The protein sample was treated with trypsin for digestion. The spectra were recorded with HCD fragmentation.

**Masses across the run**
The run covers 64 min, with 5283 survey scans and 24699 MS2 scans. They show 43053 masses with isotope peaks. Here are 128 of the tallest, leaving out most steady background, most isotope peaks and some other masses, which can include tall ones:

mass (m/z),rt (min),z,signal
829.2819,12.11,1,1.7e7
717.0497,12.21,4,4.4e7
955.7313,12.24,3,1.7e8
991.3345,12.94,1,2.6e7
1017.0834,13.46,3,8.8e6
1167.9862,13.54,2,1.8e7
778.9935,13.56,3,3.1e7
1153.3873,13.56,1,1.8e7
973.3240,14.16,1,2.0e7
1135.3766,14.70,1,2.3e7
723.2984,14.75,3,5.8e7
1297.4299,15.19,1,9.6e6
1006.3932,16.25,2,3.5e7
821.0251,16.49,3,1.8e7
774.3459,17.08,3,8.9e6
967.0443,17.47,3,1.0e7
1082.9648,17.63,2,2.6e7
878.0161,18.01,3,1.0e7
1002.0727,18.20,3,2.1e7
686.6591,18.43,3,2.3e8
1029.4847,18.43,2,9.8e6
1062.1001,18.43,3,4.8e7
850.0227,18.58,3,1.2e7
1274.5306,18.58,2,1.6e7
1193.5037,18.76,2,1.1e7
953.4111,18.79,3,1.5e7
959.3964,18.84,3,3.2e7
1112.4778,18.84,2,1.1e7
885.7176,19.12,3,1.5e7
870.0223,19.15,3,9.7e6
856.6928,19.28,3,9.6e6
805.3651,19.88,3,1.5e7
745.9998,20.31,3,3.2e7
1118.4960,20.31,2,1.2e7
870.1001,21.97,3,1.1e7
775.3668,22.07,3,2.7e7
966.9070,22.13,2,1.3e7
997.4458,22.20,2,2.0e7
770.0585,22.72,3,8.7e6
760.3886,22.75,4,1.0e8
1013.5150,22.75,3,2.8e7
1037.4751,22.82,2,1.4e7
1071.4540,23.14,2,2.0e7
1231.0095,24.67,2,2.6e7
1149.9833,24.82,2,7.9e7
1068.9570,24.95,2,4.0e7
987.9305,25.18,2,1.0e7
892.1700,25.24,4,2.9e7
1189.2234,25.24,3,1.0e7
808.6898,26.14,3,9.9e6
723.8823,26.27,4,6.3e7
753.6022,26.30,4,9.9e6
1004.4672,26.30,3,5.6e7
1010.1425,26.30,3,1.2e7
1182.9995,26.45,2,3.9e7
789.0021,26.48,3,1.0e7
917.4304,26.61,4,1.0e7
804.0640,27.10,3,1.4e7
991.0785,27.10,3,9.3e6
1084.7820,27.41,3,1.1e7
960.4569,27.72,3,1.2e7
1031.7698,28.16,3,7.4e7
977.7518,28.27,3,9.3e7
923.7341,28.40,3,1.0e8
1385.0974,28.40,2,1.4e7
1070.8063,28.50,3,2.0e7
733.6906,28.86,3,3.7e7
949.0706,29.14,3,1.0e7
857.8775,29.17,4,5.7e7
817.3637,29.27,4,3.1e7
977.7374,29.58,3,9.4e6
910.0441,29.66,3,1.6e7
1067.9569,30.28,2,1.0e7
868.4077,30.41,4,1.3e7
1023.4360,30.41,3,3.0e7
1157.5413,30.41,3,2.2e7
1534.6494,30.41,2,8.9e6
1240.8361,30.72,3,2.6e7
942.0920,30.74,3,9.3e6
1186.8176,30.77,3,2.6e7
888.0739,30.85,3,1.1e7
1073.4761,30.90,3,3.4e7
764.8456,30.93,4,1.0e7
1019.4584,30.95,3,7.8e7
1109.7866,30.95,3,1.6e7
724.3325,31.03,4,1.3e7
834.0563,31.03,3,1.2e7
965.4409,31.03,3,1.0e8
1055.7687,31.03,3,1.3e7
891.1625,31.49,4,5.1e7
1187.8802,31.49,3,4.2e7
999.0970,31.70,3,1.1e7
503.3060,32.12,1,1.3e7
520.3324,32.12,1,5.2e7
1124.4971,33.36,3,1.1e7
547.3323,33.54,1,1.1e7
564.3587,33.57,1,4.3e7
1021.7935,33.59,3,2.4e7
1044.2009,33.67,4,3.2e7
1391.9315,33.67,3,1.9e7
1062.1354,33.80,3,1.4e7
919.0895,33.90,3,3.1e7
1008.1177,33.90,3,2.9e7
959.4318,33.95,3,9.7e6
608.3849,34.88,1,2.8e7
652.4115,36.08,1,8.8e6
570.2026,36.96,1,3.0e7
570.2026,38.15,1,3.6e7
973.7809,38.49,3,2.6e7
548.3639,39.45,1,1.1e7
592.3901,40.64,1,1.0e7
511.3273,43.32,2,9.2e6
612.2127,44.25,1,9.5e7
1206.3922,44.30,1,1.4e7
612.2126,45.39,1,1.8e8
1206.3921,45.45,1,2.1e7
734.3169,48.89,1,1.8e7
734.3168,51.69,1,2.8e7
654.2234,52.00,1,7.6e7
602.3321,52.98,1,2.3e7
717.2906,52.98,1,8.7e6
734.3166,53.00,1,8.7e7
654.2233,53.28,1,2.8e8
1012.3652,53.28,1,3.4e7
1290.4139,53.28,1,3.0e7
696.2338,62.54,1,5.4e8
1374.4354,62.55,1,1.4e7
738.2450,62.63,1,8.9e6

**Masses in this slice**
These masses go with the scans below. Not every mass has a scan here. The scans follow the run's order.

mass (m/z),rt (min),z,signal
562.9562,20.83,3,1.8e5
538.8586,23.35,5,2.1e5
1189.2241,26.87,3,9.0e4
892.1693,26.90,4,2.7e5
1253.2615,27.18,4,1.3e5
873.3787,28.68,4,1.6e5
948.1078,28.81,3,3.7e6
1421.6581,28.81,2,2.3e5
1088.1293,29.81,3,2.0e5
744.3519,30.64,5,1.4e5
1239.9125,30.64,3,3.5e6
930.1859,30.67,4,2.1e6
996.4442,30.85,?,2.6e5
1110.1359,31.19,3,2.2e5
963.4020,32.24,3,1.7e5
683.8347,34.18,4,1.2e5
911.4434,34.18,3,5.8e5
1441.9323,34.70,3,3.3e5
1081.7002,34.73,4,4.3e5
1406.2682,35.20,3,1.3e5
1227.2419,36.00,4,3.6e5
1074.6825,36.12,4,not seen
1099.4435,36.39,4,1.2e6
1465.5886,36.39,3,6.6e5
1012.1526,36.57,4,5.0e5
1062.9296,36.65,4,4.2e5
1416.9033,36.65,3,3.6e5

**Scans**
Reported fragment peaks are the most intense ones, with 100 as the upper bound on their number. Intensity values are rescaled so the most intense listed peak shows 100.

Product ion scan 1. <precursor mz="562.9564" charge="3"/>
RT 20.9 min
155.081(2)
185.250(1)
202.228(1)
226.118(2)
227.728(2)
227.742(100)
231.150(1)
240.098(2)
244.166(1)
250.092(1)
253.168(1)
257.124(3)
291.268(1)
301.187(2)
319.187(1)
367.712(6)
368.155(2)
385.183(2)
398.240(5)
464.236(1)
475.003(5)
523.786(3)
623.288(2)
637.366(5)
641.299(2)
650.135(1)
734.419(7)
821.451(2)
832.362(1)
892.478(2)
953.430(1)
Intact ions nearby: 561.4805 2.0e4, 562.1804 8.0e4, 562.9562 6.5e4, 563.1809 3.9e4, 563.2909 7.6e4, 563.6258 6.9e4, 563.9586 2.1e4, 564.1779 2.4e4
Peak assignments:
internal-PGA	226.12
b2-NH3	240.10
y2	244.17
b2	257.12
y3	301.19
y7++	319.19
y8++	367.71
b3-NH3	368.16
b3	385.18
y4	398.24
y12++	523.79
b5-H2O	623.29
y7	637.37
b5	641.30
y8	734.42
y9	821.45
Putative peptide: QQQQQPGASPPAAPGPK, secure

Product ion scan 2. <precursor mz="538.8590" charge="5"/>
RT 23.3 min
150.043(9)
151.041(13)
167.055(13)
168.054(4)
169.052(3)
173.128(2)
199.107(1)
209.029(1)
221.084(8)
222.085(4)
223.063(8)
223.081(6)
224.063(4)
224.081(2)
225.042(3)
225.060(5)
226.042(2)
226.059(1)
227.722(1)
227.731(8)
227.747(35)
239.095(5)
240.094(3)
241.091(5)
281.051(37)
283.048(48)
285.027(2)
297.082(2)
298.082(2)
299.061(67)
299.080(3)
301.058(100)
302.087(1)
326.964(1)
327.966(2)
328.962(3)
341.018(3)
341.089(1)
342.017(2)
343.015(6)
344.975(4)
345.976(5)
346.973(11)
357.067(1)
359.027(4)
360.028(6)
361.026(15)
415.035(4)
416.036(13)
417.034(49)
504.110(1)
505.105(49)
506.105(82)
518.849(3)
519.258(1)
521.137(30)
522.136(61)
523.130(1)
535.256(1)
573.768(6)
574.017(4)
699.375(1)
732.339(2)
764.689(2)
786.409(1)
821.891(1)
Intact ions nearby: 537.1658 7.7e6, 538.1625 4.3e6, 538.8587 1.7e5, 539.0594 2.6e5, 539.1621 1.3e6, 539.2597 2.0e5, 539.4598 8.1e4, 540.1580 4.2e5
Peak assignments:
b2	199.11
y10++	519.26
precursor-H2O^5	535.26
y6	699.38
y22+++	732.34
y23+++	764.69
y7	786.41
y16++	821.89
Putative peptide: TPSLPN[+0.9840]GTAAHGGPEQHGGHSGPELQR, uncertain

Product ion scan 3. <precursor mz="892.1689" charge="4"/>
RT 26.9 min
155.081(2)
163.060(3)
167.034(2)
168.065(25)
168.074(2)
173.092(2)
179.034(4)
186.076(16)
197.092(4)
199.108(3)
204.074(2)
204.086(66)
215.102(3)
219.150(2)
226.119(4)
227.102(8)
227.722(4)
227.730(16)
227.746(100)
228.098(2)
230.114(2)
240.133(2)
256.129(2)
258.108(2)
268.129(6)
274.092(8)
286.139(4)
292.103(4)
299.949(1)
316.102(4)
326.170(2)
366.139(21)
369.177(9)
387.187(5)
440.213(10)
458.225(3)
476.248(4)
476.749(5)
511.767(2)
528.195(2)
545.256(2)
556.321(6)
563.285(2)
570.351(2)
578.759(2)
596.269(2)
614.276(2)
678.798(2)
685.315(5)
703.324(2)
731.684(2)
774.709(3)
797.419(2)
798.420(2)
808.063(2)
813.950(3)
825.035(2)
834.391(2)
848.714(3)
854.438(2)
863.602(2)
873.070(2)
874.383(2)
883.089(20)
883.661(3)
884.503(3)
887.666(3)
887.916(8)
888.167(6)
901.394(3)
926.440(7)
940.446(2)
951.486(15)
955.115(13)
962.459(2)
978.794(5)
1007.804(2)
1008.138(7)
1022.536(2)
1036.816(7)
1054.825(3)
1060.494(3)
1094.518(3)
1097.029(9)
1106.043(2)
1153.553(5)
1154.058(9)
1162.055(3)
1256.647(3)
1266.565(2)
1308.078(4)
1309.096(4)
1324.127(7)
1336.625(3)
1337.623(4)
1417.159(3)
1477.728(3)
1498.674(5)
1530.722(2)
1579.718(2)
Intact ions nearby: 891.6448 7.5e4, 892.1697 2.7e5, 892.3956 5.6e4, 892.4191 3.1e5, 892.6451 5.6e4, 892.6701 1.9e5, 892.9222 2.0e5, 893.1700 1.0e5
Peak assignments:
b2-H2O	197.09
b2	215.10
internal-PAG	226.12
internal-AEG	258.11
b3-H2O	268.13
b3	286.14
internal-PEV	326.17
b4-H2O	369.18
b4	387.19
b5-H2O	440.21
b5	458.23
b6	545.26
y6	556.32
b7-H2O	614.28
b8-H2O	685.32
b8	703.32
y21+++	731.68
y22+++	774.71
y25+++	883.09
precursor-H2O++++	887.67
precursor-NH3++++	887.92
precursor-NH3++++ isotope	888.17
b10-H2O	901.39
y18-NH3++	940.45
y27+++	955.12
y28+++	978.79
y29+++	1007.80
y29+++ isotope	1008.14
y30+++	1036.82
y31+++	1060.49
y21++	1097.03
y25++	1324.13
Putative peptide: [+42.0106]-ATATASSASEPEVEPQARPEAEGEEDEAKPAGVGR, probable

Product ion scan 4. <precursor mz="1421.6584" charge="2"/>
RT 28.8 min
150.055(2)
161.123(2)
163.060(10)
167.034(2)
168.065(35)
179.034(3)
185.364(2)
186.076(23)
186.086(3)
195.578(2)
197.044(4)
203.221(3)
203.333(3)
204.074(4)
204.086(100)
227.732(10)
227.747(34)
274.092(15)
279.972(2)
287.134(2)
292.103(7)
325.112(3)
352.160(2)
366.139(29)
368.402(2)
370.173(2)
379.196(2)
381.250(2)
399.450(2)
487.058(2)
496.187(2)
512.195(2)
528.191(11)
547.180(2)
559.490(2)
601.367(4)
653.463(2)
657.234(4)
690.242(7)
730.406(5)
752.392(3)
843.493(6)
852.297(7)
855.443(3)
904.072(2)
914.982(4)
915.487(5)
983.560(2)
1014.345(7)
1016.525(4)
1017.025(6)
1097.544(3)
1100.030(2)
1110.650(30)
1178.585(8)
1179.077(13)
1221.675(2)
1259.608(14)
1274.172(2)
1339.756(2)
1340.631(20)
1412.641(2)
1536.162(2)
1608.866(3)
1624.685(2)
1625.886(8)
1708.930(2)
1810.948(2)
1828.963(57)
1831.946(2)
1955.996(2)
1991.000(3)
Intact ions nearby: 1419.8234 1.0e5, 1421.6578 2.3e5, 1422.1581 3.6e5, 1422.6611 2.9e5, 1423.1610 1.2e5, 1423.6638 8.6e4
Peak assignments:
HexNAc-2H2O	168.07
HexNAc-H2O	186.08
b2	186.09
HexNAc	204.09
b3	287.13
HexHexNAc	366.14
b4-H2O	370.17
internal-PGII	381.25
Hex2HexNAc	528.19
y6	601.37
y7	730.41
y8	843.49
Y1++	914.98
Y1++ isotope	915.49
Y2++	1016.53
Y2++ isotope	1017.03
Y3++	1097.54
y11	1110.65
Y4++	1178.59
Y4++ isotope	1179.08
y12-NH3	1221.68
Y5++	1259.61
y13	1339.76
Y0	1625.89
Y1	1828.96
Putative peptide: ANTTQPGIIEGGQVLK carrying about 1216 Da of N-glycan of unsettled composition, probable

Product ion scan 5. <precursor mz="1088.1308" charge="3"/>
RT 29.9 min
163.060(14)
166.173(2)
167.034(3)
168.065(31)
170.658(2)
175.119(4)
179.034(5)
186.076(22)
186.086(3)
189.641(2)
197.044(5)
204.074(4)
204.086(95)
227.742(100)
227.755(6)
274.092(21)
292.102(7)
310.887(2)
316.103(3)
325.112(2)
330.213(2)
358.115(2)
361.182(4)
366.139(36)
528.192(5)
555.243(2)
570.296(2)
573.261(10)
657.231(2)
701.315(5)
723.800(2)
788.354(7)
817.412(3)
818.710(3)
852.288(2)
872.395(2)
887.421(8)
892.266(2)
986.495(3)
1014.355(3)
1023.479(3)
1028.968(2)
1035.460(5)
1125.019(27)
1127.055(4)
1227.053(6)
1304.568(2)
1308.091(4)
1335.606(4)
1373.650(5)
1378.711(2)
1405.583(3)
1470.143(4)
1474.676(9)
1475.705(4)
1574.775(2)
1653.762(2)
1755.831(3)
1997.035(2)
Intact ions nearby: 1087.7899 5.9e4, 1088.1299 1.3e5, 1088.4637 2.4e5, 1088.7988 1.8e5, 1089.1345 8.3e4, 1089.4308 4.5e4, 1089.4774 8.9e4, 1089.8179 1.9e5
Peak assignments:
HexNAc-2H2O	168.07
y1	175.12
HexNAc-H2O	186.08
HexNAc	204.09
y3	361.18
HexHexNAc	366.14
Hex2HexNAc	528.19
b6-NH3	555.24
y5	573.26
y6	701.32
y7	788.35
y8	887.42
y9	986.50
Y0++	1023.48
Y1++	1125.02
y13	1373.65
Putative peptide: SDGVNVTGGC[+57.0215]LVVSQPDADR, glycosylated (about 1216 Da of glycan, composition uncertain), probable

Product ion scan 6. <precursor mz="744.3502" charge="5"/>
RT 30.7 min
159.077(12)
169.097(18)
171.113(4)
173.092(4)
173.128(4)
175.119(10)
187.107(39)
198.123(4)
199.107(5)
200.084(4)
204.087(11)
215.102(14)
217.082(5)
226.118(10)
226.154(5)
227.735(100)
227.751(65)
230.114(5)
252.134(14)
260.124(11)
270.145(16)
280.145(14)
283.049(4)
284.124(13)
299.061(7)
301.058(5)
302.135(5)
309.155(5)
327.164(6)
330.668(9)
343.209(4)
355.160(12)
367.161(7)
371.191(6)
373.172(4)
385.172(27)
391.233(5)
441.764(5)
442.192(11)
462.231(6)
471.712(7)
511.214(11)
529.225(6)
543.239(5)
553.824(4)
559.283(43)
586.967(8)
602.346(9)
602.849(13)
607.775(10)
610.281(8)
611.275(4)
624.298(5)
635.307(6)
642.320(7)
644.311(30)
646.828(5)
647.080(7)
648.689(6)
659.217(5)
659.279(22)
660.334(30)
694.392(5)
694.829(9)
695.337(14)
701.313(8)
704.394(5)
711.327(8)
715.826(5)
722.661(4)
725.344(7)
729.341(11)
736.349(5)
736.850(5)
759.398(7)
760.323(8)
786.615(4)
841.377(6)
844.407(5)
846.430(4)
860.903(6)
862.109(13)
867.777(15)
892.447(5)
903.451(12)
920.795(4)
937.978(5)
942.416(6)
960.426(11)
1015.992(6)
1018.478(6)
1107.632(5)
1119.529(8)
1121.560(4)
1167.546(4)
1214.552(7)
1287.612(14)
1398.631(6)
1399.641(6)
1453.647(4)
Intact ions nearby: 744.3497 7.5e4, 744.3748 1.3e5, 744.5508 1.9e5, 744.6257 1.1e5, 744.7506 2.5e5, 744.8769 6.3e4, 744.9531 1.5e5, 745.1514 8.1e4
Peak assignments:
b2	159.08
y1	175.12
internal-ATP-H2O	252.13
b3	260.12
internal-ATP	270.15
y5++	280.15
y6++	330.67
internal-TPAT	371.19
internal-DGSI	373.17
internal-PATD	385.17
internal-PATDG	442.19
y4	462.23
internal-PATDGS	529.23
y5	559.28
y13-H2O++	635.31
y6-H2O	642.32
y13++	644.31
y6	660.33
y14++	694.83
y14++ isotope	695.34
b8	701.31
y7	759.40
y8	846.43
y9	903.45
b11-H2O	942.42
b11	960.43
y10	1018.48
y11	1119.53
y13	1287.61
Putative peptide: SATPATDGSATPATDGSVTPATDGSITPATDGSVTPATDR, probable

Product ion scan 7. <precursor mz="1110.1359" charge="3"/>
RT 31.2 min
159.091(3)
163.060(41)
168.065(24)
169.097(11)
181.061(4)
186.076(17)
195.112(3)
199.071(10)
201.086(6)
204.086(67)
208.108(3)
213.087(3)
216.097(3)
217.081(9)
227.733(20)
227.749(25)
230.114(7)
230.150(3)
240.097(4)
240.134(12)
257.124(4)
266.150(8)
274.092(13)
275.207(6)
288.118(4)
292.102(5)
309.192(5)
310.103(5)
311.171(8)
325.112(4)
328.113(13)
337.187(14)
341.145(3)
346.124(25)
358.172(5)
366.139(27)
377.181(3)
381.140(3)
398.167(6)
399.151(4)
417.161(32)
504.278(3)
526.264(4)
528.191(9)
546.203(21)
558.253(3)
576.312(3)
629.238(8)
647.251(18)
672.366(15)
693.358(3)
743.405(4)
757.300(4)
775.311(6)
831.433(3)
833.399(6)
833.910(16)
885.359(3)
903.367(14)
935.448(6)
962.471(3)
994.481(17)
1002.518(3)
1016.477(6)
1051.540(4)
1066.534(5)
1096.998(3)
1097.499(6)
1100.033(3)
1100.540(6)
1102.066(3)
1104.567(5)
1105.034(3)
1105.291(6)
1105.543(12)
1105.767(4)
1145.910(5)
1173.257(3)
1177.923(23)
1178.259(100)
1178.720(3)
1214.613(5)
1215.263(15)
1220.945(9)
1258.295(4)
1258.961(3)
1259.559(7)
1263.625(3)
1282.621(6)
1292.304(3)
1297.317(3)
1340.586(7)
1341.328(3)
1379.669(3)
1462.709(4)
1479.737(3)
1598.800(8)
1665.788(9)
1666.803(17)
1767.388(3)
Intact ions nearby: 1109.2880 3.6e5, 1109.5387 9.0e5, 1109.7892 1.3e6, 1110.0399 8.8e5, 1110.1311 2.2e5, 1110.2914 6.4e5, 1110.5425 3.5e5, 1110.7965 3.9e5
Peak assignments: none made
Putative peptide: no confident match

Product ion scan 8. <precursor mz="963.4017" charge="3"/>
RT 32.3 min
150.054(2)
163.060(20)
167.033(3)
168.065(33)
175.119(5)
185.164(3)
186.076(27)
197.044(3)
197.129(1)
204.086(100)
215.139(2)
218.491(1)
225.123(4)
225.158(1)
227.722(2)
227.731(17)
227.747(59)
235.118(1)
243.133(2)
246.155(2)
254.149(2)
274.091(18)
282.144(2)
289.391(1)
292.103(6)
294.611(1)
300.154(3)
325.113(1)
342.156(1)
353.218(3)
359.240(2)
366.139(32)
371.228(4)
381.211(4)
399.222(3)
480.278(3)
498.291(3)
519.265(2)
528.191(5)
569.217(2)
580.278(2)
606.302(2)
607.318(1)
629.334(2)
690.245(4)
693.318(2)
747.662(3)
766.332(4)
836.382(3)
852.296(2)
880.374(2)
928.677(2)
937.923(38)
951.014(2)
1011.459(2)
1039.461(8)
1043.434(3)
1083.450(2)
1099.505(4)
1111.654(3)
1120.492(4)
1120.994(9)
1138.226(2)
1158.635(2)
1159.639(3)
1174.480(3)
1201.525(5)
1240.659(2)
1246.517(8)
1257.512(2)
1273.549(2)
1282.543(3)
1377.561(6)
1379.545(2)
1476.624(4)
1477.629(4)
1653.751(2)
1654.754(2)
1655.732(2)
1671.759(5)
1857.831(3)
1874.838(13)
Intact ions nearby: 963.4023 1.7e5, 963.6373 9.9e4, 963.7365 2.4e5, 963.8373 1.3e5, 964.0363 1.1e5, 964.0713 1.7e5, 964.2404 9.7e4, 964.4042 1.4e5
Peak assignments:
HexNAc-2H2O	168.07
y1	175.12
HexNAc-H2O	186.08
HexNAc	204.09
a2	215.14
b2-H2O	225.12
b2	243.13
y2	246.16
b3-H2O	282.14
b3	300.15
y3	359.24
HexHexNAc	366.14
a4	371.23
b4-H2O	381.21
b4	399.22
b5-H2O	480.28
b5	498.29
y4	519.27
Hex2HexNAc	528.19
y5	606.30
b6	629.33
Y2+++	693.32
y6	766.33
Y0++	836.38
y7	880.37
Y1++	937.92
Y2++	1039.46
y8	1043.43
Y3++	1120.49
Y3++ isotope	1120.99
y9	1174.48
Y4++	1201.53
y10	1273.55
Y5++	1282.54
Y0	1671.76
Y1	1874.84
Putative peptide: ELGVVMYNC[+57.0215]SC[+57.0215]LAR, glycosylated (about 1216 Da of glycan, composition uncertain), probable

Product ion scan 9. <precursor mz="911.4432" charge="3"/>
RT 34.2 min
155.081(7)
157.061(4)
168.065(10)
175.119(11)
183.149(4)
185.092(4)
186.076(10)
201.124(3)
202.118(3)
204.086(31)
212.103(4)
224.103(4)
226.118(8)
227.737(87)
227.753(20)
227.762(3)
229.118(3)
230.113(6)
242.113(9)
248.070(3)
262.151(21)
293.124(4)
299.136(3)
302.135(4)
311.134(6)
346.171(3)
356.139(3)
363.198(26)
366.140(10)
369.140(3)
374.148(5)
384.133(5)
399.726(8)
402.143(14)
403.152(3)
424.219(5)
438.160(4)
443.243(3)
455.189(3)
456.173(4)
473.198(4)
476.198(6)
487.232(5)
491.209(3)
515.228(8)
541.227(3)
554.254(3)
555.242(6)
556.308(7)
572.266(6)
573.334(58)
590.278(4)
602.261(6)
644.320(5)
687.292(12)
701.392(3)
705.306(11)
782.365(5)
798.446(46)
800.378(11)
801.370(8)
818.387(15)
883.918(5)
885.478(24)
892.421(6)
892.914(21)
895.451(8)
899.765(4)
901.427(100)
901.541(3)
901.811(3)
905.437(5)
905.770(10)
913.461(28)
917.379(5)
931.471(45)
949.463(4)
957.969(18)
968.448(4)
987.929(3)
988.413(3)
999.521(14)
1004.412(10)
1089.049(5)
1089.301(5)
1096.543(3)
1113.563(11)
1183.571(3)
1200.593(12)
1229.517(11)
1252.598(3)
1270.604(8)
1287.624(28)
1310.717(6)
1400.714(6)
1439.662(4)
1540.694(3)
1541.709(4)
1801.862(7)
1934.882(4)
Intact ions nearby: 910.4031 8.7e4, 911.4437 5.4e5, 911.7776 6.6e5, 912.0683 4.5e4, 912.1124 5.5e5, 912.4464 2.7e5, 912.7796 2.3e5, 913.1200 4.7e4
Peak assignments:
internal-PG	155.08
y1	175.12
internal-SP	185.09
internal-IS	201.12
a2	202.12
b2-H2O	212.10
internal-PGS-H2O	224.10
internal-PQ	226.12
internal-DI	229.12
b2	230.11
internal-PGS	242.11
internal-SC[+57.0215]	248.07
y2	262.15
b3-H2O	299.14
internal-SVD	302.14
y3-NH3	346.17
y3	363.20
y7++	399.73
internal-PGSC[+57.0215]	402.14
y8++	443.24
b5-H2O	473.20
b5	491.21
internal-PGSC[+57.0215]I	515.23
y5-NH3	556.31
b6-H2O	572.27
y5	573.33
b6	590.28
internal-PGSC[+57.0215]IS	602.26
y12++	644.32
b7-H2O	687.29
y6	701.39
b7	705.31
y7	798.45
b8-H2O	800.38
b8	818.39
y8	885.48
y17-H2O++	892.42
y17-NH3++	892.91
y17++	901.43
precursor-H2O+++	905.44
precursor-NH3+++	905.77
b9-H2O	913.46
b9	931.47
y18-NH3++	949.46
y18++	957.97
y9	999.52
y10-NH3	1096.54
y10	1113.56
y11-NH3	1183.57
y11	1200.59
y12-NH3	1270.60
y12	1287.62
y13	1400.71
y17	1801.86
b19	1934.88
Putative peptide: QTSSSVDIIPGSC[+57.0215]ISSNNSPQPLTSR, secure

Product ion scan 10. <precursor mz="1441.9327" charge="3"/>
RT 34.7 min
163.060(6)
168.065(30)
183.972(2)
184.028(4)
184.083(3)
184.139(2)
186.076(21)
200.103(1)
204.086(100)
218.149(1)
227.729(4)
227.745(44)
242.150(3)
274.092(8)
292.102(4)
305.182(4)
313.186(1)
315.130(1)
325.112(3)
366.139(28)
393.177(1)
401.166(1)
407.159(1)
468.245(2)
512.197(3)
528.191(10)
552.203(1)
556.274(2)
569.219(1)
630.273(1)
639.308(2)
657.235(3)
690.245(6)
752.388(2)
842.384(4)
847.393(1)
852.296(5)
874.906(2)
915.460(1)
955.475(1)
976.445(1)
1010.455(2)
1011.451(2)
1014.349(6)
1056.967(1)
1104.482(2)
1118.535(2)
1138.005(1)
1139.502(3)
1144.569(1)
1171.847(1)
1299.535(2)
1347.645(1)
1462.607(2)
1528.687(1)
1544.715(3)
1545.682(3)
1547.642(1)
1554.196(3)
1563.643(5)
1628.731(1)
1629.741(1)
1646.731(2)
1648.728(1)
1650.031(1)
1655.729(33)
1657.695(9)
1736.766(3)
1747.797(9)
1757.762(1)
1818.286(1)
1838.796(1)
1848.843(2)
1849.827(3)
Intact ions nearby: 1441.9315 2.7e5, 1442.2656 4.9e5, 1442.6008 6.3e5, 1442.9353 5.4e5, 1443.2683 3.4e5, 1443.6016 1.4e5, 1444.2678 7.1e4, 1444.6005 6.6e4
Peak assignments:
HexNAc-2H2O	168.07
HexNAc-H2O	186.08
internal-QA	200.10
HexNAc	204.09
y2	218.15
b2	242.15
y3	305.18
b3	313.19
internal-AQD	315.13
HexHexNAc	366.14
internal-TQY	393.18
internal-PSTD	401.17
y4	468.25
Hex2HexNAc	528.19
b5	556.27
internal-PSTDTQ	630.27
y6	639.31
y7	752.39
b8	847.39
y8	915.46
b9	1010.46
b9 isotope	1011.45
b10	1139.50
y10	1144.57
Y2+++	1171.85
b11	1299.54
b12	1462.61
y14	1544.72
Y0++	1554.20
b13	1563.64
y15-NH3	1628.73
y15-NH3 isotope	1629.74
Y1++	1655.73
Putative peptide: LQAQDSGFYEC[+57.0215]YTPSTDTQYLGNYSAK, glycosylated (about 1216 Da of glycan, composition uncertain), probable

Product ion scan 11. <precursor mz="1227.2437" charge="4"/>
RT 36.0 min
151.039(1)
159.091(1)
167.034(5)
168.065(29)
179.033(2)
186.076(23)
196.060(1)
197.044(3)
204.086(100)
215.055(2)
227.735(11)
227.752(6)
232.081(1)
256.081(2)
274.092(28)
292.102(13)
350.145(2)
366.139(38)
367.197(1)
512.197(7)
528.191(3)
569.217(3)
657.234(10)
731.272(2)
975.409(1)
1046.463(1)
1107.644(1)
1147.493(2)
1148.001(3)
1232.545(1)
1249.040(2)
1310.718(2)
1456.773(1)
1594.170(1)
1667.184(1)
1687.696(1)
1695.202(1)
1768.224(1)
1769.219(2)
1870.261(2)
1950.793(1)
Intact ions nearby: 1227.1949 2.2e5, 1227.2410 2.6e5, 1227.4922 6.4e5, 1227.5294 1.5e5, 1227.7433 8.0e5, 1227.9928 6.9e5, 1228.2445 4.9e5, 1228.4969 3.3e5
Peak assignments: none made
Putative peptide: no peptide assigned

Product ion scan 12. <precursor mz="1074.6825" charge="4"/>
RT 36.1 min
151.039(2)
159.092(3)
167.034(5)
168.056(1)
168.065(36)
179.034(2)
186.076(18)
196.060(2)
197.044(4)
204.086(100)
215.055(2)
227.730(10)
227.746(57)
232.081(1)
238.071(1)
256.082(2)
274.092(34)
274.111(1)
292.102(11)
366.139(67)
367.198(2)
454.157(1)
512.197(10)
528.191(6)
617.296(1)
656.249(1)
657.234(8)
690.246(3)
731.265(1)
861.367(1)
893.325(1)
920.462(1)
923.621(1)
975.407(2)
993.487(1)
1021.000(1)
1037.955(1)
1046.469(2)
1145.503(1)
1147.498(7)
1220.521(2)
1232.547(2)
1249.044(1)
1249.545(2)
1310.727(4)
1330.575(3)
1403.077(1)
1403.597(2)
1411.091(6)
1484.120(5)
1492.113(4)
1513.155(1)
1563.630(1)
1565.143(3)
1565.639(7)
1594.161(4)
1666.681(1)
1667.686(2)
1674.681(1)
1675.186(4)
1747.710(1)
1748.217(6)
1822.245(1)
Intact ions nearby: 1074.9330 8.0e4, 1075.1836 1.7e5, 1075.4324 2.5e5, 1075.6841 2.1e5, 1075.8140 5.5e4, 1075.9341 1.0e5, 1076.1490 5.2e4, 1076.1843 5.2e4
Peak assignments:
immonium W	159.09
HexNAc-2H2O	168.07
HexNAc-H2O	186.08
HexNAc	204.09
NeuAc-H2O	274.09
NeuAc	292.10
HexHexNAc	366.14
y3	367.20
Hex2HexNAc	528.19
y5	617.30
HexHexNAcNeuAc	657.23
y7	861.37
y8	975.41
y10	1145.50
Y1++	1147.50
y11	1232.55
Y2++	1249.04
Y2++ isotope	1249.55
Y4++	1411.09
Y5++	1492.11
y14	1563.63
Putative peptide: LDWLGNC[+57.0215]SGLNDESYGYK plus an N-glycan near 2205 Da; its composition is open, probable

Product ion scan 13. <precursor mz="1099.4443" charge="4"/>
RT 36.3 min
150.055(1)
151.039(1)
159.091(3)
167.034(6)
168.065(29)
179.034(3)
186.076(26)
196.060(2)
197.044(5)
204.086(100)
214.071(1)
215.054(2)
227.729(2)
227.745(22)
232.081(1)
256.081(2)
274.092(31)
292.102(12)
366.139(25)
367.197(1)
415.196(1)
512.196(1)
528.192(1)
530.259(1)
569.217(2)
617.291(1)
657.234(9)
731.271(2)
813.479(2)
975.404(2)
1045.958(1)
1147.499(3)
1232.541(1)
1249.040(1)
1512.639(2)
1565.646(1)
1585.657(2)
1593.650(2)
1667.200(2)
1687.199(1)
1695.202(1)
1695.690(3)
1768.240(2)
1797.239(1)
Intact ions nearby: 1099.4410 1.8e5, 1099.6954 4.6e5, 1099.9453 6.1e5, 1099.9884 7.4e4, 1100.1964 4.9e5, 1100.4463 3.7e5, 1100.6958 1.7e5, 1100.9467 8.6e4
Peak assignments:
immonium W	159.09
HexNAc-2H2O	168.07
HexNAc-H2O	186.08
HexNAc	204.09
NeuAc-H2O	274.09
NeuAc	292.10
HexHexNAc	366.14
y3	367.20
b3	415.20
HexHexNAcFuc	512.20
Hex2HexNAc	528.19
y4	530.26
y5	617.29
HexHexNAcNeuAc	657.23
y8	975.40
Y0++	1045.96
Y1++	1147.50
y11	1232.54
Y2++	1249.04
Putative peptide: LDWLGN[+2303.8409]C[+57.0215]SGLNDESYGYK, probable

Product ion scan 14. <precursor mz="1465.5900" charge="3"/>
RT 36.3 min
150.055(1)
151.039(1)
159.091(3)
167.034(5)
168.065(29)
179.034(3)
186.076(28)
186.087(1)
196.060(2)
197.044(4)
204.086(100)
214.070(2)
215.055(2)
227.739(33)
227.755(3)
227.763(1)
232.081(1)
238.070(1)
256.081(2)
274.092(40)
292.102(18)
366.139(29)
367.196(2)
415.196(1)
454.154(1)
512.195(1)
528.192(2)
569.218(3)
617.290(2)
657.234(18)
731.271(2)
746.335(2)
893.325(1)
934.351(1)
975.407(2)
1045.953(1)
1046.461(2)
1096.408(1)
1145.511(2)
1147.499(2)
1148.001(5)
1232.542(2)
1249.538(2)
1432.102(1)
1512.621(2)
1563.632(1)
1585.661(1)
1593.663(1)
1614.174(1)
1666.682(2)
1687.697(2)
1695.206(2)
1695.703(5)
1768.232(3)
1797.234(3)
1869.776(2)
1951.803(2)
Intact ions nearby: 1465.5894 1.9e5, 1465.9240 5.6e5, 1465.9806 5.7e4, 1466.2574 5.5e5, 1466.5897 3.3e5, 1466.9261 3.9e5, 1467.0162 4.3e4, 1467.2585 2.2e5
Peak assignments:
immonium W	159.09
HexNAc-2H2O	168.07
HexNAc-H2O	186.08
HexNAc	204.09
NeuAc-H2O	274.09
NeuAc	292.10
HexHexNAc	366.14
y3	367.20
b3	415.20
HexHexNAcFuc	512.20
Hex2HexNAc	528.19
y5	617.29
HexHexNAcNeuAc	657.23
y6	746.34
y8	975.41
Y0++	1045.95
Y0++ isotope	1046.46
y10	1145.51
Y1++	1147.50
Y1++ isotope	1148.00
y11	1232.54
y14	1563.63
Putative peptide: LDWLGN[+2303.8409]C[+57.0215]SGLNDESYGYK, probable

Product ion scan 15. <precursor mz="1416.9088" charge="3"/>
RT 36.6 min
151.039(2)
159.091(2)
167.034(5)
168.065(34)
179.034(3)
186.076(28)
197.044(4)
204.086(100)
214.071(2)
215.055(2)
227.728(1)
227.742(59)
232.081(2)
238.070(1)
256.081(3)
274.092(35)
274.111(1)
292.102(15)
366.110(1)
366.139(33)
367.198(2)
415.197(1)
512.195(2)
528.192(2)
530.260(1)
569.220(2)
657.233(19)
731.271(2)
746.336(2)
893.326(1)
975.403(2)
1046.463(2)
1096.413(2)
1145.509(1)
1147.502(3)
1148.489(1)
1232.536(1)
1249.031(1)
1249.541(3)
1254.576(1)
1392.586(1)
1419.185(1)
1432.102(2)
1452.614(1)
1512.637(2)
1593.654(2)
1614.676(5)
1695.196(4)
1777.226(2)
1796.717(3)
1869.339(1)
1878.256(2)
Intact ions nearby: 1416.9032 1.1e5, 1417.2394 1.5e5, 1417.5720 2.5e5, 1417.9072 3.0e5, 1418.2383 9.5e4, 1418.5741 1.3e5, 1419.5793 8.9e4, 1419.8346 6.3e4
Peak assignments:
immonium W	159.09
HexNAc-2H2O	168.07
HexNAc-H2O	186.08
HexNAc	204.09
NeuAc-H2O	274.09
NeuAc	292.10
HexHexNAc	366.14
y3	367.20
b3	415.20
Hex2HexNAc	528.19
y4	530.26
HexHexNAcNeuAc	657.23
y6	746.34
y8	975.40
y10	1145.51
Y1++	1147.50
y11	1232.54
Y2++	1249.03
Y2++ isotope	1249.54
Putative peptide: LDWLGNC[+57.0215]SGLNDESYGYK, glycosylated (about 2158 Da of glycan, composition uncertain), probable

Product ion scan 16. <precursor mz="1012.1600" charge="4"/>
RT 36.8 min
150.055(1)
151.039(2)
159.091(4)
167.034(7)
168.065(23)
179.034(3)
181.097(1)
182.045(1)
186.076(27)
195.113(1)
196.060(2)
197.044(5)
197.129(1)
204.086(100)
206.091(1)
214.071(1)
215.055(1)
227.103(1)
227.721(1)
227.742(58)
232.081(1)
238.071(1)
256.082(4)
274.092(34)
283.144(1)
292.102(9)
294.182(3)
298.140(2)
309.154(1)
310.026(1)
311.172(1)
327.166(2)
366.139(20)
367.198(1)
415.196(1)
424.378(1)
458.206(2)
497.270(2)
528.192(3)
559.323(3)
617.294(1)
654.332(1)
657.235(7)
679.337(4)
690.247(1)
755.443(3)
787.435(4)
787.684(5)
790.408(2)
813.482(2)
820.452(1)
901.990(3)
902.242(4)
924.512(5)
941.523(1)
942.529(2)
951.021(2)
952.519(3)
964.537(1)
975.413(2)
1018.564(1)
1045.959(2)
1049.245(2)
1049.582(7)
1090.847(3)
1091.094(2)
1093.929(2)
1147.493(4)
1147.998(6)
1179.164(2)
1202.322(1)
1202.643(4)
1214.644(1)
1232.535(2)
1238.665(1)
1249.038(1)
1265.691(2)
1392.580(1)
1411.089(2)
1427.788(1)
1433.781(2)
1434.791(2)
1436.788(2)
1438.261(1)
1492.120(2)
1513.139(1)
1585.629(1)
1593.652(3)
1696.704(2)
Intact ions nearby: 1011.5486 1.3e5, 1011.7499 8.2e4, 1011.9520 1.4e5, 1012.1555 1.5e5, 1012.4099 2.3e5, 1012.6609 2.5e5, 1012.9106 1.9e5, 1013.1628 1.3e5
Peak assignments:
immonium W	159.09
HexNAc-2H2O	168.07
HexNAc-H2O	186.08
HexNAc	204.09
NeuAc-H2O	274.09
NeuAc	292.10
y5++	309.15
HexHexNAc	366.14
y3	367.20
b3	415.20
Hex2HexNAc	528.19
y5	617.29
HexHexNAcNeuAc	657.24
y8	975.41
Y0++	1045.96
Y1++	1147.49
Y1++ isotope	1148.00
y11	1232.54
Y2++	1249.04
y12	1392.58
Y4++	1411.09
Y5++	1492.12
Putative peptide: LDWLGN[+1954.7036]C[+57.0215]SGLNDESYGYK, probable

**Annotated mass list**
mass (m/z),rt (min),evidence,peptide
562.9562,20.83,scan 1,QQQQQPGASPPAAPGPK
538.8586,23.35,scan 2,TPSLPN[+0.9840]GTAAHGGPEQHGGHSGPELQR (uncertain)
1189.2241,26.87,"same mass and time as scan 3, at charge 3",[+42.0106]-ATATASSASEPEVEPQARPEAEGEEDEAKPAGVGR
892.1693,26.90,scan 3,[+42.0106]-ATATASSASEPEVEPQARPEAEGEEDEAKPAGVGR
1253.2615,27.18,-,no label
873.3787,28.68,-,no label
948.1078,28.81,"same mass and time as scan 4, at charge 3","ANTTQPGIIEGGQVLK, glycosylated (about 1216 Da of glycan, composition uncertain)"
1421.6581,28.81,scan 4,ANTTQPGIIEGGQVLK carrying about 1216 Da of N-glycan of unsettled composition
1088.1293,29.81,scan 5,"SDGVNVTGGC[+57.0215]LVVSQPDADR with an N-glycan of about 1216 Da, composition not settled"
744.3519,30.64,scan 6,SATPATDGSATPATDGSVTPATDGSITPATDGSVTPATDR
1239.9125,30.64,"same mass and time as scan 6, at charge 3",SATPATDGSATPATDGSVTPATDGSITPATDGSVTPATDR
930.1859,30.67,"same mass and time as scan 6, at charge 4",SATPATDGSATPATDGSVTPATDGSITPATDGSVTPATDR
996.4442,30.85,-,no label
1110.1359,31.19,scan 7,no label
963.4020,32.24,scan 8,"ELGVVMYNC[+57.0215]SC[+57.0215]LAR, glycosylated (about 1216 Da of glycan, composition uncertain)"
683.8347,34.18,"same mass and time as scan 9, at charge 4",QTSSSVDIIPGSC[+57.0215]ISSNNSPQPLTSR
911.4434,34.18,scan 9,QTSSSVDIIPGSC[+57.0215]ISSNNSPQPLTSR
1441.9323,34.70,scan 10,LQAQDSGFYEC[+57.0215]YTPSTDTQYLGNYSAK plus an N-glycan near 1216 Da; its composition is open
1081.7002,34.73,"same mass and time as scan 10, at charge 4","LQAQDSGFYEC[+57.0215]YTPSTDTQYLGNYSAK with an N-glycan of about 1216 Da, composition not settled"
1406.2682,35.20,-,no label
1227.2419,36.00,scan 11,no label
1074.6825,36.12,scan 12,"LDWLGNC[+57.0215]SGLNDESYGYK with an N-glycan of about 2205 Da, composition not settled"
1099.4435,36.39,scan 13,LDWLGN[+2303.8409]C[+57.0215]SGLNDESYGYK
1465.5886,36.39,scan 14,LDWLGN[+2303.8409]C[+57.0215]SGLNDESYGYK
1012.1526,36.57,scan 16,LDWLGN[+1954.7036]C[+57.0215]SGLNDESYGYK
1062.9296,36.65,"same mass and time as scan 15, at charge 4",LDWLGNC[+57.0215]SGLNDESYGYK plus an N-glycan near 2158 Da; its composition is open
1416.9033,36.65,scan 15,LDWLGNC[+57.0215]SGLNDESYGYK plus an N-glycan near 2158 Da; its composition is open